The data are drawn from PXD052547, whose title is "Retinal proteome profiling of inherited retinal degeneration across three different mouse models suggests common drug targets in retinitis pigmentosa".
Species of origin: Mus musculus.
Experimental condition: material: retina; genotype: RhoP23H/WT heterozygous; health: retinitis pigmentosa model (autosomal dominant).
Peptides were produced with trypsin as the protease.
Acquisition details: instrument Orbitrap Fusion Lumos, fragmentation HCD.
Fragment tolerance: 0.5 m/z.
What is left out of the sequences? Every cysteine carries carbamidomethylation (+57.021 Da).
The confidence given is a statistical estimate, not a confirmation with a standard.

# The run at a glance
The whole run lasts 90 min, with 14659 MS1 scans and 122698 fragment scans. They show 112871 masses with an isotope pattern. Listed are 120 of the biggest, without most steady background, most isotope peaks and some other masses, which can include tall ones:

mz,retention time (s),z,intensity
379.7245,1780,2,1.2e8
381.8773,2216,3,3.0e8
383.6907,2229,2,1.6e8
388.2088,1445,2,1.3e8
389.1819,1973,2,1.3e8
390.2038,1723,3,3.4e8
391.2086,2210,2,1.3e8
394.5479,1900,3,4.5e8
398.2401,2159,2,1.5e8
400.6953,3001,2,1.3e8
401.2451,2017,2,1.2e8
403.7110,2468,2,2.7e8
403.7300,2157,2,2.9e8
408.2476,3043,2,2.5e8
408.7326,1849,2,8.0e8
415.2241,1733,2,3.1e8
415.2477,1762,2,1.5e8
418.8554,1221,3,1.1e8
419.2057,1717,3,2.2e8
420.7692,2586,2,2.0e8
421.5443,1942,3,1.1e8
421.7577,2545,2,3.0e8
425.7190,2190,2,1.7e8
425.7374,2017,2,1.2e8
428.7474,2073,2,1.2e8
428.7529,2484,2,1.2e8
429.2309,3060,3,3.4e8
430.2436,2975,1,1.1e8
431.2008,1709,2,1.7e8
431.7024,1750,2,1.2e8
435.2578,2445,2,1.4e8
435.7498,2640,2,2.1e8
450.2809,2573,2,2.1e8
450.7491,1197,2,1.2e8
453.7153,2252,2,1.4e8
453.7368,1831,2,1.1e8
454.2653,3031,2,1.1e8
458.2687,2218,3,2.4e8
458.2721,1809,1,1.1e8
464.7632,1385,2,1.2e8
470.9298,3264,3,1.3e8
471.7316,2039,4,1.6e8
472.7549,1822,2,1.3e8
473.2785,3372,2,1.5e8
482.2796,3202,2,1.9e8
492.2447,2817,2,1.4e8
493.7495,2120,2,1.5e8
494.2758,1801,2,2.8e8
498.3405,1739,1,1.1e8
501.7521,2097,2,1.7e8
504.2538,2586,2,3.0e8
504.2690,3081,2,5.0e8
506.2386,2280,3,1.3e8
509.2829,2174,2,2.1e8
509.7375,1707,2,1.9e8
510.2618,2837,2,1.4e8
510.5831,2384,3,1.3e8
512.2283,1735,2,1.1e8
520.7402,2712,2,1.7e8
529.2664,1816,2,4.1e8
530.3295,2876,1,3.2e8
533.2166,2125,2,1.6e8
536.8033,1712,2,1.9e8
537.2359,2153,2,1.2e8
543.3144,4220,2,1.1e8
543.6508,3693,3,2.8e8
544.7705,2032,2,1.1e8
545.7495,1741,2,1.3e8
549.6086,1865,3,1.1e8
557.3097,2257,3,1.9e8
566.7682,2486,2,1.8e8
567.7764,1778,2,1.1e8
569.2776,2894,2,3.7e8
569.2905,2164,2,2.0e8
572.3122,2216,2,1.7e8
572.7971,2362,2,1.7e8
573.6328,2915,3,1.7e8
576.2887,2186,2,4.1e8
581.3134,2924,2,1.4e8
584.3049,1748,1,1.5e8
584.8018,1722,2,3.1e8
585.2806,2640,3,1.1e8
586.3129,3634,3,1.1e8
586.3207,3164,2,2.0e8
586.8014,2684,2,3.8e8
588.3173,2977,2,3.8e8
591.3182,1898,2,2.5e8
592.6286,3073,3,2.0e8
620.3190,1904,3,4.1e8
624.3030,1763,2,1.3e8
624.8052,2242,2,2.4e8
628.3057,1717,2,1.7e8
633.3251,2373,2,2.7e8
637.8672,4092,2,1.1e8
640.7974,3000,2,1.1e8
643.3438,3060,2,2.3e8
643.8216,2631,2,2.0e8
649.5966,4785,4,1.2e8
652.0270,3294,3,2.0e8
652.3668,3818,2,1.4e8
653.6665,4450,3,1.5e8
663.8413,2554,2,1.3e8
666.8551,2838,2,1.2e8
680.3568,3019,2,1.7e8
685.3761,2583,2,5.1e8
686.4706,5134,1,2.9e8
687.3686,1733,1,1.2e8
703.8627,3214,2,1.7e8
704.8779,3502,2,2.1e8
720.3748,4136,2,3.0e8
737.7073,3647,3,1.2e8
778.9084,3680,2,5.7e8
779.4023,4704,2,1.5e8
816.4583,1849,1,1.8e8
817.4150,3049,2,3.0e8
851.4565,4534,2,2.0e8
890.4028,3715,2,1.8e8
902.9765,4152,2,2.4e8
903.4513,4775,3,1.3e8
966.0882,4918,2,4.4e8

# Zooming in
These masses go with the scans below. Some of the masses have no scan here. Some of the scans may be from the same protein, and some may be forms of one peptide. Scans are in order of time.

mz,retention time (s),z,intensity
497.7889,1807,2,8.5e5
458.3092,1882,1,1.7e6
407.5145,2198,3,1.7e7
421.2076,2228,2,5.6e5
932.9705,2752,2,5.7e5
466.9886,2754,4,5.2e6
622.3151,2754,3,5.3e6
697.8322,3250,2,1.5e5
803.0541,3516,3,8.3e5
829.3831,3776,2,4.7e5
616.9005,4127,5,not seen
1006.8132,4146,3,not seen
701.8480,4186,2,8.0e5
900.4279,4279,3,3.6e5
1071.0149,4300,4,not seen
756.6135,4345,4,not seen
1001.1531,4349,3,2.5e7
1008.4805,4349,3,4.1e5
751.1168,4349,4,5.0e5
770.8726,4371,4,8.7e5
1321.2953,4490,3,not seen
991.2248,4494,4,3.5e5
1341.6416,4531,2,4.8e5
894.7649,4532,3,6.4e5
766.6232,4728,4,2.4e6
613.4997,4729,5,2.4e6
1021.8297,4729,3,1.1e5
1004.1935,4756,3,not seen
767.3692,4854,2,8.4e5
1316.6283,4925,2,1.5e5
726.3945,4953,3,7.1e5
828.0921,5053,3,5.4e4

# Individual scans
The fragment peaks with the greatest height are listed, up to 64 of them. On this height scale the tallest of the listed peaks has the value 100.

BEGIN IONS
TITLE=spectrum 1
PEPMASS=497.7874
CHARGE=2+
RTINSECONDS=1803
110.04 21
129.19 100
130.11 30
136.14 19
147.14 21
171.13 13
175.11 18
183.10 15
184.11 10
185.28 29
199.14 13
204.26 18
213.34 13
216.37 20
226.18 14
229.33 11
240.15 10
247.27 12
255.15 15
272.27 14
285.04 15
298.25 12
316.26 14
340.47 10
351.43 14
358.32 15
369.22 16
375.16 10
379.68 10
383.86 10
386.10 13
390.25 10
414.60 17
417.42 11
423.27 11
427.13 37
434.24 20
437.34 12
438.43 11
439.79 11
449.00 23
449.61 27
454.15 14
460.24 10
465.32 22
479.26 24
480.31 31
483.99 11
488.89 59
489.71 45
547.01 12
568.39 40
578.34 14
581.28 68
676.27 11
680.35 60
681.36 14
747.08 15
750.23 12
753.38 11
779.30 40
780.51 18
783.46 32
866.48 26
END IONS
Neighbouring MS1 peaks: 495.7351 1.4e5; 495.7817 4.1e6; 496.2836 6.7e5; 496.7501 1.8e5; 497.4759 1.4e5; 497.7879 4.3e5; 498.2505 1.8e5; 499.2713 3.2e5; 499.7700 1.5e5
Interpretation: KSVVFTSAR, 99%
Peaks accounted for: 175.11 y1 | 199.14 b2-NH3 | 298.25 b3-NH3 | 390.25 y7^2 | 434.24 y4 | 488.89 p-H2O^2 | 581.28 y5 | 680.35 y6 | 681.36 y6 M+1 | 779.30 y7 | 866.48 y8

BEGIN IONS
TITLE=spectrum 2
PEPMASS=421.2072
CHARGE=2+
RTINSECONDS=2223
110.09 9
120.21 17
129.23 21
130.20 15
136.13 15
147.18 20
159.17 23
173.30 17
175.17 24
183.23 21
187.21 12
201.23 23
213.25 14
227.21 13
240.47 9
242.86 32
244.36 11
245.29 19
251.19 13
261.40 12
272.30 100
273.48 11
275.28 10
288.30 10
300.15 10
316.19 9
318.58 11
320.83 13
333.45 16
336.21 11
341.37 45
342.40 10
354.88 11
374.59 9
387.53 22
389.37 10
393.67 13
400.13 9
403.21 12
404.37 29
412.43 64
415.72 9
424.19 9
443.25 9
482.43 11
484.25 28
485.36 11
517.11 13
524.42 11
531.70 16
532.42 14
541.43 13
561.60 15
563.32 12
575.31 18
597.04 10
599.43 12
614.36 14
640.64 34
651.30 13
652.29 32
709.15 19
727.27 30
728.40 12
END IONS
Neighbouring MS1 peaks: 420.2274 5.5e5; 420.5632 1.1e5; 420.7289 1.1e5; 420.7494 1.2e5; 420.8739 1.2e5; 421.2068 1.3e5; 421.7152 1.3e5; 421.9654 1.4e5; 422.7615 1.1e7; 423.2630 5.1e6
Interpretation: EDLPDPR, 95%
Peaks accounted for: 175.17 y1 | 227.21 b2-H2O | 242.86 y4^2 | 245.29 b2 | 272.30 y2 | 412.43 p-H2O^2 | 484.25 y4 | 485.36 y4 M+1

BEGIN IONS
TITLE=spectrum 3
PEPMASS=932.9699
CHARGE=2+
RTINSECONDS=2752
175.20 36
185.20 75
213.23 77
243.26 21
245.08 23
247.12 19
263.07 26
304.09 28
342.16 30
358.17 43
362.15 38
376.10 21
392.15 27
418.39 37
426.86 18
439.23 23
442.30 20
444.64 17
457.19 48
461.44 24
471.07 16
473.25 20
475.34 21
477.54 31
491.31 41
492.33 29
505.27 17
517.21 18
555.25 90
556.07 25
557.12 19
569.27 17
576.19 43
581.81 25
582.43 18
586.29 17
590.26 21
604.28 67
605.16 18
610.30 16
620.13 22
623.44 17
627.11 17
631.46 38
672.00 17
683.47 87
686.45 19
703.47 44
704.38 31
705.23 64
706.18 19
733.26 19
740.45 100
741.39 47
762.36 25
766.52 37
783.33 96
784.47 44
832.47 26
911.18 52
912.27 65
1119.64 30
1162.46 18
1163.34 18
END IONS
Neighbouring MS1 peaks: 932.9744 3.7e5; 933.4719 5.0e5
Interpretation: VLEDFVEIHGK[Carbamyl]HNER, 85%
Peaks accounted for: 175.20 y1 | 185.20 a2 | 213.23 b2 | 304.09 y2 | 342.16 b3 | 439.23 b4-H2O | 457.19 b4 | 517.21 y8^2 | 555.25 y4 | 556.07 y4 M+1 | 581.81 y9^2 | 586.29 b5-H2O | 604.28 b5 | 605.16 b5 M+1 | 631.46 y10^2 | 703.47 b6 | 762.36 y12^2 | 783.33 y6 | 784.47 y6 M+1 | 832.47 b7 | 1162.46 y9

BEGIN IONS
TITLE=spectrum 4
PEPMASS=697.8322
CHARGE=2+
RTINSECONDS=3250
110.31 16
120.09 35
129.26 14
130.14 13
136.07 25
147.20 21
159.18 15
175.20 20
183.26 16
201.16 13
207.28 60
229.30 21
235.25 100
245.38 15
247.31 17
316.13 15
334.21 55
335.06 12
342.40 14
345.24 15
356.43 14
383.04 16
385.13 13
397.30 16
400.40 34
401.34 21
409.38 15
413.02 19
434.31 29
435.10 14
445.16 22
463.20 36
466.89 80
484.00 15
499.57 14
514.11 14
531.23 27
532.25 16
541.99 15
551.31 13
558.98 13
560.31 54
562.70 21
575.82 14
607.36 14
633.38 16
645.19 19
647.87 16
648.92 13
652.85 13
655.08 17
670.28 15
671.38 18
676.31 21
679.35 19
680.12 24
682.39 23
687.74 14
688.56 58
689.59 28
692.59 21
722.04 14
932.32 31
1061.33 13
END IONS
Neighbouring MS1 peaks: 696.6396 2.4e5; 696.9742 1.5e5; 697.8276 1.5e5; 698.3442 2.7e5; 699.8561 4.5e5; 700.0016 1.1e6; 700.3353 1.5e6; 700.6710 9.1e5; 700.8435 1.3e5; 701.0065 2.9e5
Interpretation: SFVEPFQCPQR, 99%
Peaks accounted for: 120.09 F immonium | 175.20 y1 | 207.28 a2 | 235.25 b2 | 316.13 b3-H2O | 334.21 b3 | 400.40 y3 | 445.16 b4-H2O | 463.20 b4 | 466.89 y7^2 | 560.31 y4 or b5 | 671.38 y5-NH3 | 688.56 y5 | 689.59 y5 M+1 | 932.32 y7

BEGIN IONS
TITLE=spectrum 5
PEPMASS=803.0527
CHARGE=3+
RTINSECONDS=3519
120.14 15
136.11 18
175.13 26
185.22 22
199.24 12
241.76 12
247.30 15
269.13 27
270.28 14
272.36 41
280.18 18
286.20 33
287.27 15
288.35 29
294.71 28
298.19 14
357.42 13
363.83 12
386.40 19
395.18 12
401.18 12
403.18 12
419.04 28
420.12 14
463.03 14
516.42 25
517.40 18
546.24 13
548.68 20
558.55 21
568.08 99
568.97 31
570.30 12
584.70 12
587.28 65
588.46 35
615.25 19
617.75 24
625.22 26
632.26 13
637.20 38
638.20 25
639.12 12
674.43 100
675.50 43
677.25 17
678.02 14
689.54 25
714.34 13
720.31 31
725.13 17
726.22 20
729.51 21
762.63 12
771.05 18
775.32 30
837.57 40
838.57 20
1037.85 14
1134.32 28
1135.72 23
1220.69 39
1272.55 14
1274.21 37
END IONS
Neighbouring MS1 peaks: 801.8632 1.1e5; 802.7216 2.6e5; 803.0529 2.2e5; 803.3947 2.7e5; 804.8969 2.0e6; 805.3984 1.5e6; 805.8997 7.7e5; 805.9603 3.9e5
Interpretation: ERPQLTECEEPSIYSPAFPR as its M+1 isotope, 70%; ERPQ[Deamidated]LTECEEPSIYSPAFPR, 10%
Fragments explained for the leading candidate: 120.14 F immonium | 136.11 Y immonium | 175.13 y1 | 269.13 b2-NH3 | 272.36 y2 | 286.20 b2 | 401.18 y3-H2O | 568.08 y10^2 | 570.30 y5-NH3 | 587.28 y5 | 632.26 y11^2 | 637.20 b10^2 | 674.43 y6 | 675.50 y6 M+1 | 837.57 y7 | 838.57 y7 M+1 | 1272.55 b10

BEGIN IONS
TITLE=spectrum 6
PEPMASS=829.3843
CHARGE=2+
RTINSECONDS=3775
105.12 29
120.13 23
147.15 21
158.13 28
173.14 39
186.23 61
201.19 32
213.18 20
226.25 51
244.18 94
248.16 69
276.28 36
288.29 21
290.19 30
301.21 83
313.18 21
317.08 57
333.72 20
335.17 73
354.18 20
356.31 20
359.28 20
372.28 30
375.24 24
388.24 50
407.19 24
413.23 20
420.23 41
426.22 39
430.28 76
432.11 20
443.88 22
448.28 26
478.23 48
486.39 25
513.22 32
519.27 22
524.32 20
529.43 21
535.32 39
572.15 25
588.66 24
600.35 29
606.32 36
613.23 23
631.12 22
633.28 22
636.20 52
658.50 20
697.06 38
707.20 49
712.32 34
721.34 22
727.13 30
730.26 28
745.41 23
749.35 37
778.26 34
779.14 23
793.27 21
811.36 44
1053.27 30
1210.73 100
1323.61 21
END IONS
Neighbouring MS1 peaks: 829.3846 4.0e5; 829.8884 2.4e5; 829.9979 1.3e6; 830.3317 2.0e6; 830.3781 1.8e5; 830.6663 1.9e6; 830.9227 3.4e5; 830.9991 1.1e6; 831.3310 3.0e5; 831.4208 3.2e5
Interpretation: SCSLSADGMLTFSGPK, 99%
Peaks accounted for: 120.13 F immonium | 147.15 y1 | 226.25 y2-H2O | 244.18 y2 | 248.16 b2 | 301.21 y3 | 317.08 b3-H2O | 335.17 b3 | 388.24 y4 | 420.23 a4 | 430.28 b4-H2O | 448.28 b4 | 535.32 y5 or b5 | 606.32 b6 | 636.20 y6 | 721.34 b7 | 749.35 y7 | 778.26 b8 | 1210.73 y12 | 1323.61 y13

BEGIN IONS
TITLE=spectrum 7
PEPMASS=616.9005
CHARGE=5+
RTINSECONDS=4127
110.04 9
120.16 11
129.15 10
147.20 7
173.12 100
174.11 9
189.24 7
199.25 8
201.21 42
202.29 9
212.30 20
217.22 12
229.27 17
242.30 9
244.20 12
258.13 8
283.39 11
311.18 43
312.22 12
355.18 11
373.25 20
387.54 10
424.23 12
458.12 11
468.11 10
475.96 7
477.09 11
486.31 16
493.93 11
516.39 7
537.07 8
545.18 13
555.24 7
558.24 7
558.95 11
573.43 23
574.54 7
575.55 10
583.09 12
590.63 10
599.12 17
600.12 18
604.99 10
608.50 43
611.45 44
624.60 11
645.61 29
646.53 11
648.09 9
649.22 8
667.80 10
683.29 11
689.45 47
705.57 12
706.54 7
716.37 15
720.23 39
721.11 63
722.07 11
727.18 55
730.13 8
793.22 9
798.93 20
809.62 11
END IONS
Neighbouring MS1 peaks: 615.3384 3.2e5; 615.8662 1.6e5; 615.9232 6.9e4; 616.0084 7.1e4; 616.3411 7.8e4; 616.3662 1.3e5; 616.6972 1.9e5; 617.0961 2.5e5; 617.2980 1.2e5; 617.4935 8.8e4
Interpretation: TVLDSGISELMTHM[Oxidation]WFVMHQPHAGNPK as its M+1 isotope, 85%
Peaks accounted for: 110.04 H immonium | 120.16 F immonium | 129.15 y1-H2O | 147.20 y1 | 173.12 a2 | 201.21 b2 | 244.20 y2 | 486.31 y5 | 516.39 b5 | 555.24 b6-H2O | 558.95 y10^2 | 573.43 b6 | 574.54 b6 M+1 | 608.50 y11^2 | 645.61 y16^3 | 689.45 y17^3 | 720.23 y7

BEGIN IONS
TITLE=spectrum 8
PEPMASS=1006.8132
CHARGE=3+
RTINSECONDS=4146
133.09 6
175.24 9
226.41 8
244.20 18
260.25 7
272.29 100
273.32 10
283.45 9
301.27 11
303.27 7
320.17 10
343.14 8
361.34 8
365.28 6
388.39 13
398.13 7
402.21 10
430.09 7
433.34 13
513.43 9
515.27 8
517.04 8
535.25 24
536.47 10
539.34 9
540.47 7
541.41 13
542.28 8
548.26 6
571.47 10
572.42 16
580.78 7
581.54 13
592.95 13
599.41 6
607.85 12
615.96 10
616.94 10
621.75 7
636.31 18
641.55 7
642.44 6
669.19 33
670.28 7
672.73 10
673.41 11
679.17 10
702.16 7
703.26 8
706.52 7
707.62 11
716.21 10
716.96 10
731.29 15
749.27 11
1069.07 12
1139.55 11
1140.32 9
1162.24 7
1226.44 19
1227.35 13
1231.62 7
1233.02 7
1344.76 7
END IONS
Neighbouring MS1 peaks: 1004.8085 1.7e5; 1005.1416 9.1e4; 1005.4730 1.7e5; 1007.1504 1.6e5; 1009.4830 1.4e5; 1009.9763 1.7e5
Interpretation: YRLPSNVDQSALSCSLSADGM[Oxidation]LTFSGPK as its M+1 isotope, 85%
Peaks accounted for: 244.20 y2 | 301.27 y3 | 303.27 b2-NH3 | 320.17 b2 | 388.39 y4 | 433.34 b3 | 535.25 y5 | 580.78 b10^2 | 599.41 b5-H2O | 636.31 y6 | 672.73 b12^2 | 716.21 b13^2 | 731.29 b6 | 749.27 y7 | 1139.55 y11 | 1226.44 y12 | 1227.35 y12 M+1 | 1231.62 b11 | 1233.02 b23-H2O^2 | 1344.76 b12

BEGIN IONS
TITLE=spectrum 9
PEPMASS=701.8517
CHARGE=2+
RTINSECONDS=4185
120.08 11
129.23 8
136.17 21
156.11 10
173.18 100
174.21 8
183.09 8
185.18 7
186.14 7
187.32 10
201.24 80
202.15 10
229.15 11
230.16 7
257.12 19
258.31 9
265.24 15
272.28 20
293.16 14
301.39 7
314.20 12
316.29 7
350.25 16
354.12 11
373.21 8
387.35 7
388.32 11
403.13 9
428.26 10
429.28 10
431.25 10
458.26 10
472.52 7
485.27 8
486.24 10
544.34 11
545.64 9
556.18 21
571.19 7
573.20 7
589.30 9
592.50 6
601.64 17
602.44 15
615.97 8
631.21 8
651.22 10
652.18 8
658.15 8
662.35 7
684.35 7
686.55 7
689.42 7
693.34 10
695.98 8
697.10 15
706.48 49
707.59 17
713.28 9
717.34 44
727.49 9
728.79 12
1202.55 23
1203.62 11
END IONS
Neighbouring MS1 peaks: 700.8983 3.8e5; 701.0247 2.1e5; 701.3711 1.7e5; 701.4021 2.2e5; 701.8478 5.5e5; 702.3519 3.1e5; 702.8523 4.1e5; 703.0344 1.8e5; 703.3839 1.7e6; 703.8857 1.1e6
Interpretation: TVLDSGISELMTH, 99%
Peaks accounted for: 156.11 y1 | 173.18 a2 | 183.09 b2-H2O | 201.24 b2 | 257.12 y2 | 314.20 b3 | 429.28 b4 | 573.20 b6 | 686.55 b7 | 717.34 y6 | 1202.55 y11 | 1203.62 y11 M+1

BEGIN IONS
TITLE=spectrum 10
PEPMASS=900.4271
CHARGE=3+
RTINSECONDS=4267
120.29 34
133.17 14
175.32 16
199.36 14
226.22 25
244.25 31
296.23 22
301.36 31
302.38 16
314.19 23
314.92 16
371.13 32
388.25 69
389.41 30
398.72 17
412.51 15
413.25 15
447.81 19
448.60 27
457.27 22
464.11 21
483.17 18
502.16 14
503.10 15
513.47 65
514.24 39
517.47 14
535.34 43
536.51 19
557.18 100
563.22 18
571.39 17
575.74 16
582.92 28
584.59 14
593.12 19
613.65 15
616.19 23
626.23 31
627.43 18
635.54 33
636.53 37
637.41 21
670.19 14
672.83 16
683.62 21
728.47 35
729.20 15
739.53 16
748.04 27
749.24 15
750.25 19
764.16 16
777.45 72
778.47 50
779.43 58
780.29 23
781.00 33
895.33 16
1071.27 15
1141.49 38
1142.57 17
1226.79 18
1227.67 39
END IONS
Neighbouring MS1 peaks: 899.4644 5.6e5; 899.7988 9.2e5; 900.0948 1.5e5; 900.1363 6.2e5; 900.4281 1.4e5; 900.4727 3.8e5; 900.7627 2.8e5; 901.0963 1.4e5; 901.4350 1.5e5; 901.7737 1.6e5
Against scan 6, the neutral mass is about 1041.51 Da heavier. The peaks in common include scan 6's y2, y3, y4 and y6.
Interpretation: LPSN[Deamidated]VDQSALSCSLSADGM[Oxidation]LTFSGPK, 65%; LPSNVDQ[Deamidated]SALSCSLSADGM[Oxidation]LTFSGPK, 15%; LPSNVDQSALSCSLSADGM[Oxidation]LTFSGPK as its M+1 isotope, 5%
Fragments explained for the leading candidate: 120.29 F immonium | 226.22 y2-H2O | 244.25 y2 | 301.36 y3 | 388.25 y4 | 413.25 b4 | 535.34 y5 | 536.51 y5 M+1 | 636.53 y6 | 637.41 y6 M+1 | 728.47 b14-H2O^2 | 781.00 b15^2 | 1226.79 y12

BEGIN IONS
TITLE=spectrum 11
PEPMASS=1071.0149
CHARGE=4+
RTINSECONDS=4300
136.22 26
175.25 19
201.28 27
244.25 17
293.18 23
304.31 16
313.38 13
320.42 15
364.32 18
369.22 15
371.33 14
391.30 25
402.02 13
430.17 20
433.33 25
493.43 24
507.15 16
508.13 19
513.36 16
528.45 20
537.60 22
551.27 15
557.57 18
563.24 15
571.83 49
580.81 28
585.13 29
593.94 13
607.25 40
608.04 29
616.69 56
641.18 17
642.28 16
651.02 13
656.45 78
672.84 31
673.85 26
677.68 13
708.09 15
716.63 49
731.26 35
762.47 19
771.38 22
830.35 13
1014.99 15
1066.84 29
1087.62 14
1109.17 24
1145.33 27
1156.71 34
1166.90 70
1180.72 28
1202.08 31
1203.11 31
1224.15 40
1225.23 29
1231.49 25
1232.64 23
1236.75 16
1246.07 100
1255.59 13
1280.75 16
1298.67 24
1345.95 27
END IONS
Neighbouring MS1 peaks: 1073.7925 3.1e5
Interpretation: YRLPSNVDQSALSCSLSADGMLTFSGPK[Carbamyl]VQSGLDAGHSER, 85%
Peaks accounted for: 136.22 Y immonium | 175.25 y1 | 293.18 y5^2 | 304.31 y2 | 320.42 b2 | 391.30 y3 | 433.33 b3 | 513.36 b4-NH3 | 528.45 y4 | 537.60 b9^2 | 580.81 b10^2 | 585.13 y5 | 616.69 b11^2 | 656.45 y6 | 672.84 b12^2 | 716.63 b13^2 | 731.26 b6 | 762.47 y14^2 | 771.38 y7 | 830.35 b7 | 1066.84 p-H2O^4 | 1109.17 y21^2 | 1156.71 y11 | 1166.90 y22^2 | 1202.08 y23^2 | 1231.49 b11 | 1232.64 b11 M+1 | 1246.07 y24^2 | 1255.59 y12 | 1298.67 b24-H2O^2 | 1345.95 y26^2

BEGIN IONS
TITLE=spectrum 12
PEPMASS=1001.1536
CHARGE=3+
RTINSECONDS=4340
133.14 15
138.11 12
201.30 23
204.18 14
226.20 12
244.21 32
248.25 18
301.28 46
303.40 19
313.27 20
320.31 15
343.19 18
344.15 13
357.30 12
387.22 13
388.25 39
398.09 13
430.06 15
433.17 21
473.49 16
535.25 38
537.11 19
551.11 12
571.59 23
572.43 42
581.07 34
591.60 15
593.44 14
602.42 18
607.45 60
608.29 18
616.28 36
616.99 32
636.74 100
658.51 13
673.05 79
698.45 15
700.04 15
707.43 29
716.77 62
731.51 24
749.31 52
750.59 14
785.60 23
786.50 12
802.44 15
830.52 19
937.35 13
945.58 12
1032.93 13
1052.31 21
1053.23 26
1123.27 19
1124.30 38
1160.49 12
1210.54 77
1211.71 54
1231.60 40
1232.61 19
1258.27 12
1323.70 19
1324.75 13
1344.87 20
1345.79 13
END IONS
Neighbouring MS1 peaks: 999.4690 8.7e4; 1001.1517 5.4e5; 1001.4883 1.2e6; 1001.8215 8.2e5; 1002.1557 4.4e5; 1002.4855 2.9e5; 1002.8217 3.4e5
Relative to scan 6, this peptide measures about 1343.68 Da heavier. The peaks in common include that scan's y2, y3, y4, y7, y12 and y13.
Interpretation: YRLPSNVDQSALSCSLSADGMLTFSGPK, 99%
Peaks accounted for: 226.20 y2-H2O | 244.21 y2 | 301.28 y3 | 320.31 b2 | 388.25 y4 | 433.17 b3 | 473.49 b8^2 | 535.25 y5 | 581.07 b10^2 | 616.28 b11^2 | 673.05 b12^2 | 716.77 b13^2 | 731.51 b6 or y7-H2O | 749.31 y7 | 802.44 a7 | 830.52 b7 | 937.35 y9 | 945.58 b8 | 1032.93 b19^2 | 1052.31 y10 | 1160.49 b10 | 1210.54 y12 | 1211.71 y12 M+1 | 1231.60 b11 | 1232.61 b11 M+1 | 1323.70 y13 | 1324.75 y13 M+1 | 1344.87 b12 | 1345.79 b12 M+1

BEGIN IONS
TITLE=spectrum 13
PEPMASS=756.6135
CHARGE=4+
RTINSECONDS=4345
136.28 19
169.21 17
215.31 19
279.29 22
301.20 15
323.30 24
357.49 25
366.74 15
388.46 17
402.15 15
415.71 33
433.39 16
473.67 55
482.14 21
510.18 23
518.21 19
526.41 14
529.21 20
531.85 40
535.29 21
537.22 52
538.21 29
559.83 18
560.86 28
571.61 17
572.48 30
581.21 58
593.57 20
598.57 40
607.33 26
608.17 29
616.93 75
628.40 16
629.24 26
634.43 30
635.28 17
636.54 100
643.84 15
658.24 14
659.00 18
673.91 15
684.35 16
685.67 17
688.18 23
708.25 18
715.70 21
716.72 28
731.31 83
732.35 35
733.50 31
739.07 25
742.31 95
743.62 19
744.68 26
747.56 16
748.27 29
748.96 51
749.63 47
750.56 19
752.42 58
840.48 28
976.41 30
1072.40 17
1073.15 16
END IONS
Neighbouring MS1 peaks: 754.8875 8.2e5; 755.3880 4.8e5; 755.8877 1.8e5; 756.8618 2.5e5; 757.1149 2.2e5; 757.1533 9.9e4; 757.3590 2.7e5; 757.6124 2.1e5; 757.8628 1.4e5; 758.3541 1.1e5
Against scan 12, this peptide measures about 21.99 Da heavier. The peaks in common include that scan's b3, b8^2, b10^2, y3, y5 and y7.
Interpretation: YRLPSNVDQSALSCSLSADGMLTFSGPK plus a sodium ion in place of a proton (+21.982 Da), site not determined, 90%
Peaks accounted for: 301.20 y3 | 415.71 b7^2 | 433.39 b3 | 473.67 b8^2 | 518.21 y5-NH3 | 535.29 y5 | 537.22 b9^2 | 581.21 b10^2 | 636.54 y6 | 716.72 y14^2 or b13^2 | 731.31 b6 | 732.35 b6 M+1 | 749.63 y7 | 750.56 y7 M+1 | 752.42 p-H2O^4 | 976.41 y19^2 | 1072.40 b20^2

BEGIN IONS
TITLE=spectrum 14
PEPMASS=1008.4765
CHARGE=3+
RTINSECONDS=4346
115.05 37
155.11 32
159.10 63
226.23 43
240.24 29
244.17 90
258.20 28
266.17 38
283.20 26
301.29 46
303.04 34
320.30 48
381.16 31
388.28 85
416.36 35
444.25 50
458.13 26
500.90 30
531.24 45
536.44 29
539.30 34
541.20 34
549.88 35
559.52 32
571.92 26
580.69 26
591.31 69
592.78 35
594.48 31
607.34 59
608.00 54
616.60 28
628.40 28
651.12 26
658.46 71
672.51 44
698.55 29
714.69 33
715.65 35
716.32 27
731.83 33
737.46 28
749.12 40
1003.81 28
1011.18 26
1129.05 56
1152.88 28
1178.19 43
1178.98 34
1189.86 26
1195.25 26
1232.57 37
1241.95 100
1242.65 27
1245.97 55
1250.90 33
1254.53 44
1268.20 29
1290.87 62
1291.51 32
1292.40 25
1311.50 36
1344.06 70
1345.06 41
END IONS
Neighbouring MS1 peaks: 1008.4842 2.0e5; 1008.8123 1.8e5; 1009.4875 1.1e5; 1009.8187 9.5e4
Interpretation: YRLPSNVDQSALSCSLSADGMLTFSGPK, carrying a sodium ion in place of a proton (+21.982 Da) at an undetermined site, 40%
Peaks accounted for: 226.23 y2-H2O | 244.17 y2 | 283.20 y3-H2O | 301.29 y3 | 320.30 b2 | 388.28 y4 | 571.92 b10-H2O^2 | 580.69 b10^2 | 616.60 b11^2 | 1232.57 y12

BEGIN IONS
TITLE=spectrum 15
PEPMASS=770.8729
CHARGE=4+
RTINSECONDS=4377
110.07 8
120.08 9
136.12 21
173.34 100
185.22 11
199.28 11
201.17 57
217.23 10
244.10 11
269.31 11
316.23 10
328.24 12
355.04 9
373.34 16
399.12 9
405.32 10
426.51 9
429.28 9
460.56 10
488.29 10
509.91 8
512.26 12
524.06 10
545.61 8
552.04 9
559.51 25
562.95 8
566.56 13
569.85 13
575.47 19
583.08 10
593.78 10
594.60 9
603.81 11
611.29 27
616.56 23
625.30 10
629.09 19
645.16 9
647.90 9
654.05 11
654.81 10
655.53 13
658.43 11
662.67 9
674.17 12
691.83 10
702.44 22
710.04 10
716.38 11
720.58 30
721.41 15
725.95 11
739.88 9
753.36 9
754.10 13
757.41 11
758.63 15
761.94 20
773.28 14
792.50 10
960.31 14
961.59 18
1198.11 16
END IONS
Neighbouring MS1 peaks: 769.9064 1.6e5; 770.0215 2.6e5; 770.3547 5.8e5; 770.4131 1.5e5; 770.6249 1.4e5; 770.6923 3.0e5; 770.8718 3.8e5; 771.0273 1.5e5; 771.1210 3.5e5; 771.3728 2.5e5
Interpretation: none found

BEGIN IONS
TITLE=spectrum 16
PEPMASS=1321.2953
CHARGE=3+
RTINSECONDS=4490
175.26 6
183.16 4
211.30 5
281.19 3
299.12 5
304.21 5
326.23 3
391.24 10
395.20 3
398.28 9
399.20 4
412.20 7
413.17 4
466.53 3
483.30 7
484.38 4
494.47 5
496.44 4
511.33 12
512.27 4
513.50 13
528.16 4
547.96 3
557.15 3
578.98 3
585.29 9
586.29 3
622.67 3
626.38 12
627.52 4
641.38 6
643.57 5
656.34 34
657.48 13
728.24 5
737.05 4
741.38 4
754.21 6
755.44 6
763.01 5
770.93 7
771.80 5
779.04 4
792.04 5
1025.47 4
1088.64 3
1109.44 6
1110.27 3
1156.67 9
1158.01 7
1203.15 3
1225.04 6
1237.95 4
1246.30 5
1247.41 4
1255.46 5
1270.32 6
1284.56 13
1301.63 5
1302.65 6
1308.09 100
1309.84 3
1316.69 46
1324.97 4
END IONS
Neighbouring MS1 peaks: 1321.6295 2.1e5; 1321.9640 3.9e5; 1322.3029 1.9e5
Interpretation: LPSNVDQSALSCSLSADGMLTFSGPK[Carbamyl]VQSGLDAGHSER, 25%
Peaks accounted for: 175.26 y1 | 183.16 a2 | 211.30 b2 | 304.21 y2 | 391.24 y3 | 395.20 b4-NH3 | 412.20 b4 | 511.33 b5 | 512.27 b5 M+1 | 513.50 b10^2 | 528.16 y4 | 585.29 y5 | 586.29 y5 M+1 | 626.38 b6 | 627.52 b6 M+1 | 656.34 y6 | 657.48 y6 M+1 | 1025.47 b10 | 1156.67 y11

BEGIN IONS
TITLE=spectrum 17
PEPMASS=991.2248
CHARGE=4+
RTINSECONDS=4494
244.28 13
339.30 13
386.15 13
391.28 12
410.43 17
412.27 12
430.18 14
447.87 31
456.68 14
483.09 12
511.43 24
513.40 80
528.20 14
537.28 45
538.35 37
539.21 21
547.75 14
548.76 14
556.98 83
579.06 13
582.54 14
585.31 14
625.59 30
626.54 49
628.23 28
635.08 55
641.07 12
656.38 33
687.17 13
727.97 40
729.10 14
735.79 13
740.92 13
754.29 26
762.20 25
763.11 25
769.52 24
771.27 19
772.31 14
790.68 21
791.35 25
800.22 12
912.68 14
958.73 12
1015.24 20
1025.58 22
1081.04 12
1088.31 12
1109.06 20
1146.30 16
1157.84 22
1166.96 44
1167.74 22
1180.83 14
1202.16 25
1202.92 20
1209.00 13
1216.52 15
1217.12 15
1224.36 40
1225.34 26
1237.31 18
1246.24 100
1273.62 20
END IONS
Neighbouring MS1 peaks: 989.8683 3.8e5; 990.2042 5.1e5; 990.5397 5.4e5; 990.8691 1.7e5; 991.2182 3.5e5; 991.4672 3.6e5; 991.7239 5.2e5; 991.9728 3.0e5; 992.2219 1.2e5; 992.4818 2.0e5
Relative to scan 11, this peptide measures about 319.16 Da lighter. Recurring here: that scan's y3, y4, y5, y6, y7, y21^2, y22^2 and y23^2. Shifted by that mass, divided by the ion's charge: scan 11's b6 to 412.27 (b4 here), b7 to 511.43 (b5 here), b11 to 912.68 (b9 here), b12^2 to 513.40 (b10^2 here), b13^2 to 556.98 (b11^2 here).
Interpretation: LPSNVDQSALSCSLSADGMLTFSGPK[Carbamyl]VQSGLDAGHSER, 75%
Peaks accounted for: 391.28 y3 | 412.27 b4 | 511.43 b5 | 513.40 b10^2 | 528.20 y4 | 556.98 b11^2 | 579.06 y11^2 | 585.31 y5 | 626.54 b6 | 656.38 y6 | 754.29 b7 or y7-NH3 | 771.27 y7 | 912.68 b9 | 958.73 y18^2 or b19-H2O^2 | 1015.24 y19^2 or b20-H2O^2 | 1025.58 b10 | 1109.06 y21^2 | 1166.96 y22^2 | 1202.16 y23^2

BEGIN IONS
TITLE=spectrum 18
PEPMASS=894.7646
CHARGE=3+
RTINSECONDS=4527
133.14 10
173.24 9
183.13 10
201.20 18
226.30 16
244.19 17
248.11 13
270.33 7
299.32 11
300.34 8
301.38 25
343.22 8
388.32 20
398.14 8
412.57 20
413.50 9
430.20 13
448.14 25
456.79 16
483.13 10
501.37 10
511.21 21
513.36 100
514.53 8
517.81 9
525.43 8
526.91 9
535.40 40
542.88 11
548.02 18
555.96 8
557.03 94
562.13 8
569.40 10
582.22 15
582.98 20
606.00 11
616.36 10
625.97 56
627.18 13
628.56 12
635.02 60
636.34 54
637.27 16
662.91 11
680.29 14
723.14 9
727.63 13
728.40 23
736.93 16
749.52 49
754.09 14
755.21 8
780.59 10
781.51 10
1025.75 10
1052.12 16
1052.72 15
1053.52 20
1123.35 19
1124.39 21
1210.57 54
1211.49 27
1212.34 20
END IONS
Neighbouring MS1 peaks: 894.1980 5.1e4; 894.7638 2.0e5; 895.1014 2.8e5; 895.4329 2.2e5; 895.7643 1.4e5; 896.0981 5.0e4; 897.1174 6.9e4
Compared with scan 12, the neutral mass is about 319.17 Da lighter. Shared peaks include scan 12's y2, y3, y4, y5, y7, y10 and y12. Shifted by that mass, divided by the ion's charge: that scan's b7 to 511.21 (b5 here), b12^2 to 513.36 (b10^2 here), b13^2 to 557.03 (b11^2 here).
Interpretation: LPSNVDQSALSCSLSADGMLTFSGPK, 98%
Peaks accounted for: 183.13 a2 | 244.19 y2 | 270.33 a3 | 301.38 y3 | 388.32 y4 | 511.21 b5 | 513.36 b10^2 | 526.91 y10^2 | 535.40 y5 | 557.03 b11^2 | 606.00 y12^2 | 636.34 y6 | 637.27 y6 M+1 | 680.29 b13^2 | 736.93 b14^2 | 749.52 y7 | 780.59 b15^2 | 1052.72 y10 | 1210.57 y12 | 1211.49 y12 M+1

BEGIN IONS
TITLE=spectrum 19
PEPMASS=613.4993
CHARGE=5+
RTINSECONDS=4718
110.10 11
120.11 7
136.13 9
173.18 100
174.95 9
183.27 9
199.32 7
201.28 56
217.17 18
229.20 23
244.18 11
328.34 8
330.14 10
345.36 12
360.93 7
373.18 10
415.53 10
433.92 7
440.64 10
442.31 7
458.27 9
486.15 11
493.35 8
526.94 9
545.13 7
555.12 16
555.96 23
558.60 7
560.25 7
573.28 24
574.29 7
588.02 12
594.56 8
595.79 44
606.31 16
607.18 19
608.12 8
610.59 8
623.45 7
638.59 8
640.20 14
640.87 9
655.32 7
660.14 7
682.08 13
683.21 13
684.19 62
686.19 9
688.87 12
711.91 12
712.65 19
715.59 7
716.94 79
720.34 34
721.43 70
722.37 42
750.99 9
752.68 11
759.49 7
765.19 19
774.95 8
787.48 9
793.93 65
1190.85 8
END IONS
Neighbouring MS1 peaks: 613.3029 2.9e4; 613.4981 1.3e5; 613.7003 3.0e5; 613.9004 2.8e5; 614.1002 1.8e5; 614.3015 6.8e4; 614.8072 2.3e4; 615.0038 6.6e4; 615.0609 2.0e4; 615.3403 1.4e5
Compared with scan 9, the neutral mass is about 1660.77 Da heavier. Recurring here: scan 9's b2, b6 and b7.
Interpretation: TVLDSGISELMTHMWFVMHQPHAGNPK, 99%
Peaks accounted for: 110.10 H immonium | 120.11 F immonium | 173.18 a2 | 201.28 b2 | 244.18 y2 | 360.93 y7^2 | 486.15 y5 | 493.35 y9^2 | 573.28 b6 | 574.29 b6 M+1 | 606.31 y6-NH3 or y15^3 | 623.45 y6 | 640.20 y16^3 | 682.08 y12^2 | 686.19 b7 | 720.34 y7 | 721.43 y18^3 | 774.95 y13^2

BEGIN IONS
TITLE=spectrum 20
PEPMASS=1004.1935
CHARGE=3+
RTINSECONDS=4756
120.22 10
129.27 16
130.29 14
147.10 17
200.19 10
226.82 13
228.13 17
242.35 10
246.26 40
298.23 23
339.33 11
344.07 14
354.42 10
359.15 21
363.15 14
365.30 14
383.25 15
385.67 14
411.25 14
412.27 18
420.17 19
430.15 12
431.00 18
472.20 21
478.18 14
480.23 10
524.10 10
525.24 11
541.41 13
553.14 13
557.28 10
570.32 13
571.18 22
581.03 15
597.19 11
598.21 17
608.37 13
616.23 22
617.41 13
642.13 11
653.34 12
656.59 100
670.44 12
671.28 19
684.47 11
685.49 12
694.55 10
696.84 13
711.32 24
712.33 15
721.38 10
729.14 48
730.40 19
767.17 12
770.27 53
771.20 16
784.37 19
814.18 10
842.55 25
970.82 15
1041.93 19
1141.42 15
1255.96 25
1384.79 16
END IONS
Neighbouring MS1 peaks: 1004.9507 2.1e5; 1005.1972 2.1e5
Interpretation: SFQGPVLIGSAQGGVNIEDVAAENPEAIVK as its M+1 isotope, 85%
Peaks accounted for: 120.22 F immonium | 147.10 y1 | 228.13 y2-H2O | 246.26 y2 | 359.15 y3 | 363.15 b3 | 412.27 y4-H2O | 420.17 b4 | 430.15 y4 | 541.41 y5-H2O | 616.23 b6 | 656.59 y6 | 711.32 b7-H2O | 729.14 b7 | 770.27 y7 | 771.20 y7 M+1 | 842.55 b8 | 1141.42 y23^2 | 1384.79 y13

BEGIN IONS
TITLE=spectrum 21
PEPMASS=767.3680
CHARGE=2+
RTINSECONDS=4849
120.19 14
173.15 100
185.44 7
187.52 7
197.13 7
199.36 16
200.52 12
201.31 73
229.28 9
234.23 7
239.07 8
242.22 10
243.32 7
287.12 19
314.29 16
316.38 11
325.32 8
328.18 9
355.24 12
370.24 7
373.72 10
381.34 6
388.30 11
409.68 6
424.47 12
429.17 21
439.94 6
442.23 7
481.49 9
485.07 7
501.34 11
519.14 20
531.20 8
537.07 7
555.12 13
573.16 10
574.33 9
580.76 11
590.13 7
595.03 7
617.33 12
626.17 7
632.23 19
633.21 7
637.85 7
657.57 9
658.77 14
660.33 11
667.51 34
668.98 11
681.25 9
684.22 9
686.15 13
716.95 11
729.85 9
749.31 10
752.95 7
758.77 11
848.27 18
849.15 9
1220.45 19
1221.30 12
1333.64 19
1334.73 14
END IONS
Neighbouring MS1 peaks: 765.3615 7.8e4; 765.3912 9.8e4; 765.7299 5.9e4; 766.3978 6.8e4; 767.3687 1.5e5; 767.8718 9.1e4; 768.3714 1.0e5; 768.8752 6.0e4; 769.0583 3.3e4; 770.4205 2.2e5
Compared with scan 9, this peptide measures about 131.03 Da heavier. The peaks in common include scan 9's b2, b3, b4 and b6. Shifted by that mass: that scan's y1 to 287.12 (y2 here), y6 to 848.27 (y7 here), y11 to 1333.64 (y12 here).
Interpretation: TVLDSGISELMTHM, 99%
Peaks accounted for: 173.15 a2 | 201.31 b2 | 287.12 y2 | 314.29 b3 | 370.24 y3-H2O | 429.17 b4 | 519.14 y4 | 573.16 b6 | 632.23 y5 | 633.21 y5 M+1 | 667.51 y12^2 | 716.95 y13^2 | 848.27 y7 | 849.15 y7 M+1 | 1220.45 y11 | 1221.30 y11 M+1 | 1333.64 y12 | 1334.73 y12 M+1

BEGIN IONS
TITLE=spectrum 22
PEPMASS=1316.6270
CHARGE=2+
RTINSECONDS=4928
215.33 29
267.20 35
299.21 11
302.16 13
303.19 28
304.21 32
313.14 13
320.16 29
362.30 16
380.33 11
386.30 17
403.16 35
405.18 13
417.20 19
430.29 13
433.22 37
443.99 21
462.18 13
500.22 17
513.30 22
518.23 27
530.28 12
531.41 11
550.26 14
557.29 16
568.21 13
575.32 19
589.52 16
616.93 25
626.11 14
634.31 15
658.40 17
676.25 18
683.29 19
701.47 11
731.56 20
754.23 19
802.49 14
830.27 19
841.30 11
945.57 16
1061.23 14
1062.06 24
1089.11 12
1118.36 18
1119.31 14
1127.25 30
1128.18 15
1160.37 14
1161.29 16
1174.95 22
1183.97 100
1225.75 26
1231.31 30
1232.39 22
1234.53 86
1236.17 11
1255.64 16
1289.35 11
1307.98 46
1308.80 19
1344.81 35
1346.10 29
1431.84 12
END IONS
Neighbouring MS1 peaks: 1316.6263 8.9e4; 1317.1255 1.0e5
Against scan 12, this peptide measures about 369.20 Da lighter. Recurring here: that scan's b2, b3, b7, b8, b10 and b12. Shifted by that mass: that scan's y7 to 380.33 (y3 here), y9 to 568.21 (y5 here), y10 to 683.29 (y6 here), y12 to 841.30 (y8 here).
Interpretation: YRLPSNVDQSALSCSLSADGMLTF, 99%
Peaks accounted for: 267.20 y2 | 302.16 b2-H2O | 303.19 b2-NH3 | 320.16 b2 | 380.33 y3 | 405.18 a3 | 433.22 b3 | 513.30 b4-NH3 | 530.28 b4 | 550.26 y5-H2O | 568.21 y5 | 683.29 y6 | 731.56 b6 | 754.23 y7 | 802.49 a7 | 830.27 b7 | 841.30 y8 | 945.57 b8 | 1160.37 b10 | 1183.97 b22^2 | 1307.98 p-H2O^2 | 1344.81 b12 | 1431.84 b13

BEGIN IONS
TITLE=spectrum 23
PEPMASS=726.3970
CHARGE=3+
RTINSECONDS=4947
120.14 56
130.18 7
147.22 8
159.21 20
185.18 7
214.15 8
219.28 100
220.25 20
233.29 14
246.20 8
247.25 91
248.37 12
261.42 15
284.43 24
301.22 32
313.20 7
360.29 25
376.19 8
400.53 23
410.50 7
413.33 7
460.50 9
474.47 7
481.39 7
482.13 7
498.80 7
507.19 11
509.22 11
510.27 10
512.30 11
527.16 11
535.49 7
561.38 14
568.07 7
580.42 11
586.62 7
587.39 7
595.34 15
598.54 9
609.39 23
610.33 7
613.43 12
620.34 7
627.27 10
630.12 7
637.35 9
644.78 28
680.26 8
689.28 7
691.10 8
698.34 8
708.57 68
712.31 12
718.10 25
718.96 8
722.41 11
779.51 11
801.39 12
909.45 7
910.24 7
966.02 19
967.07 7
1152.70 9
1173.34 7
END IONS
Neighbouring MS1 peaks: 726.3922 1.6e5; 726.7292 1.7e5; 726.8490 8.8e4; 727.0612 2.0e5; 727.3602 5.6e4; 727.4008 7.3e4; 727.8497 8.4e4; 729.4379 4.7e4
Interpretation: FVIFLDVK[Carbamyl]HFSPEDLTVK, 90%
Peaks accounted for: 120.14 F immonium | 130.18 y1-NH3 | 147.22 y1 | 219.28 a2 | 246.20 y2 | 247.25 b2 | 360.29 b3 | 460.50 y4 | 507.19 b4 | 620.34 b5 | 644.78 y16^3 or b16^3 | 689.28 b11^2 | 779.51 y13^2 | 801.39 y7 | 909.45 y15^2 | 966.02 y16^2

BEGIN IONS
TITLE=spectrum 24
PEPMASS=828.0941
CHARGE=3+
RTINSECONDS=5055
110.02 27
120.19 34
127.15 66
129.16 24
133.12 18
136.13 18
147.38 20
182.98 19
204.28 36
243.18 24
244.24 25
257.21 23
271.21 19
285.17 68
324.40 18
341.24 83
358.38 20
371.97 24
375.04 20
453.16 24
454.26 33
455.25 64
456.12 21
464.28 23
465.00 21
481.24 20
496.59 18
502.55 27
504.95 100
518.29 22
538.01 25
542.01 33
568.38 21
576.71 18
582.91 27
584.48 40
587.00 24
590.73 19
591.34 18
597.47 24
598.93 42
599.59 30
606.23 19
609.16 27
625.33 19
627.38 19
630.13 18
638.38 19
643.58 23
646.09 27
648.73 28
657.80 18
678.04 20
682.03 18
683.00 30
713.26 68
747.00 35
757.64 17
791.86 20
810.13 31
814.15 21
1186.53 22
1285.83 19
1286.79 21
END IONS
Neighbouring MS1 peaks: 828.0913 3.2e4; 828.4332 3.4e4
Interpretation: HFSPEDLTVK[Carbamyl]VLEDFVEIHGK, 85%
Peaks accounted for: 110.02 H immonium | 120.19 F immonium | 129.16 y1-H2O | 204.28 y2 | 257.21 a2 | 285.17 b2 | 341.24 y3 | 454.26 y4 | 464.28 b8^2 | 599.59 b10^2 | 643.58 y11^2 | 648.73 b11^2 | 713.26 b6 | 1186.53 y10 | 1285.83 y11

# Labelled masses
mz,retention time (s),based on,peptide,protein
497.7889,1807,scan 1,KSVVFTSAR,Ca14
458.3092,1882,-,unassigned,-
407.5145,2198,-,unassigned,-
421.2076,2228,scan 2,EDLPDPR,Pde6c
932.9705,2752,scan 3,VLEDFVEIHGK[Carbamyl]HNER,Cryaa
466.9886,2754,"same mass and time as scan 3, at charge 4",VLEDFVEIHGK[Carbamyl]HNER,Cryaa
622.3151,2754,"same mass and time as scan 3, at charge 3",VLEDFVEIHGK[Carbamyl]HNER,Cryaa
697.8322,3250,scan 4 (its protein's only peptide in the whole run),SFVEPFQCPQR,Shisal2b (rests on one peptide)
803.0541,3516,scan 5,ERPQLTECEEPSIYSPAFPR as its M+1 isotope (uncertain),Pitpnm1
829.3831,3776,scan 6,SCSLSADGMLTFSGPK,Cryaa
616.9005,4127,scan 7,TVLDSGISELMTHM[Oxidation]WFVMHQPHAGNPK as its M+1 isotope,Cryaa
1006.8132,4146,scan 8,YRLPSNVDQSALSCSLSADGM[Oxidation]LTFSGPK as its M+1 isotope,Cryaa
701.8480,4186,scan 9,TVLDSGISELMTH,Cryaa
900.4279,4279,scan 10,LPSN[Deamidated]VDQSALSCSLSADGM[Oxidation]LTFSGPK (modification uncertain),Cryaa
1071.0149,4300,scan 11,YRLPSNVDQSALSCSLSADGMLTFSGPK[Carbamyl]VQSGLDAGHSER,Cryaa
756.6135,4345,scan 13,YRLPSNVDQSALSCSLSADGMLTFSGPK with a sodium ion in place of a proton (+21.982 Da) (unlocalised),Cryaa
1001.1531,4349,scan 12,YRLPSNVDQSALSCSLSADGMLTFSGPK,Cryaa
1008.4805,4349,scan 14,YRLPSNVDQSALSCSLSADGMLTFSGPK with a sodium ion in place of a proton (+21.982 Da) (unlocalised) (only a guess),"Cryaa, if the peptide is right"
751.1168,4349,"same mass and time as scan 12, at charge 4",YRLPSNVDQSALSCSLSADGMLTFSGPK,Cryaa
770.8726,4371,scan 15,unassigned,-
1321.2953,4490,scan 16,LPSNVDQSALSCSLSADGMLTFSGPK[Carbamyl]VQSGLDAGHSER (only a guess),"Cryaa, if the peptide is right"
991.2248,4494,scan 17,LPSNVDQSALSCSLSADGMLTFSGPK[Carbamyl]VQSGLDAGHSER (uncertain),"Cryaa, if the peptide is right"
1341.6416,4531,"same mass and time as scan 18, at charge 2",LPSNVDQSALSCSLSADGMLTFSGPK,Cryaa
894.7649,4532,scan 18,LPSNVDQSALSCSLSADGMLTFSGPK,Cryaa
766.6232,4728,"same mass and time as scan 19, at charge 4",TVLDSGISELMTHMWFVMHQPHAGNPK,Cryaa
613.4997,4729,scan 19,TVLDSGISELMTHMWFVMHQPHAGNPK,Cryaa
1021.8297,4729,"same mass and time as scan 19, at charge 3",TVLDSGISELMTHMWFVMHQPHAGNPK,Cryaa
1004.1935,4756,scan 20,SFQGPVLIGSAQGGVNIEDVAAENPEAIVK as its M+1 isotope,Sucla2
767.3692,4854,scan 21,TVLDSGISELMTHM,Cryaa
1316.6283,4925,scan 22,YRLPSNVDQSALSCSLSADGMLTF,Cryaa
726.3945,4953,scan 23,FVIFLDVK[Carbamyl]HFSPEDLTVK,Cryaa
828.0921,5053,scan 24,HFSPEDLTVK[Carbamyl]VLEDFVEIHGK,Cryaa

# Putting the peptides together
- Scans 3, 6, 7, 8, 9, 10, 11, 12, 13, 18, 19, 21, 22, 23 and 24: 11 peptides of Alpha-crystallin A chain (Cryaa, P24622). These scans cover residues 55-81, 94-126 and 141-180 of its 196 residues. Scans 14, 16 and 17 may belong here too.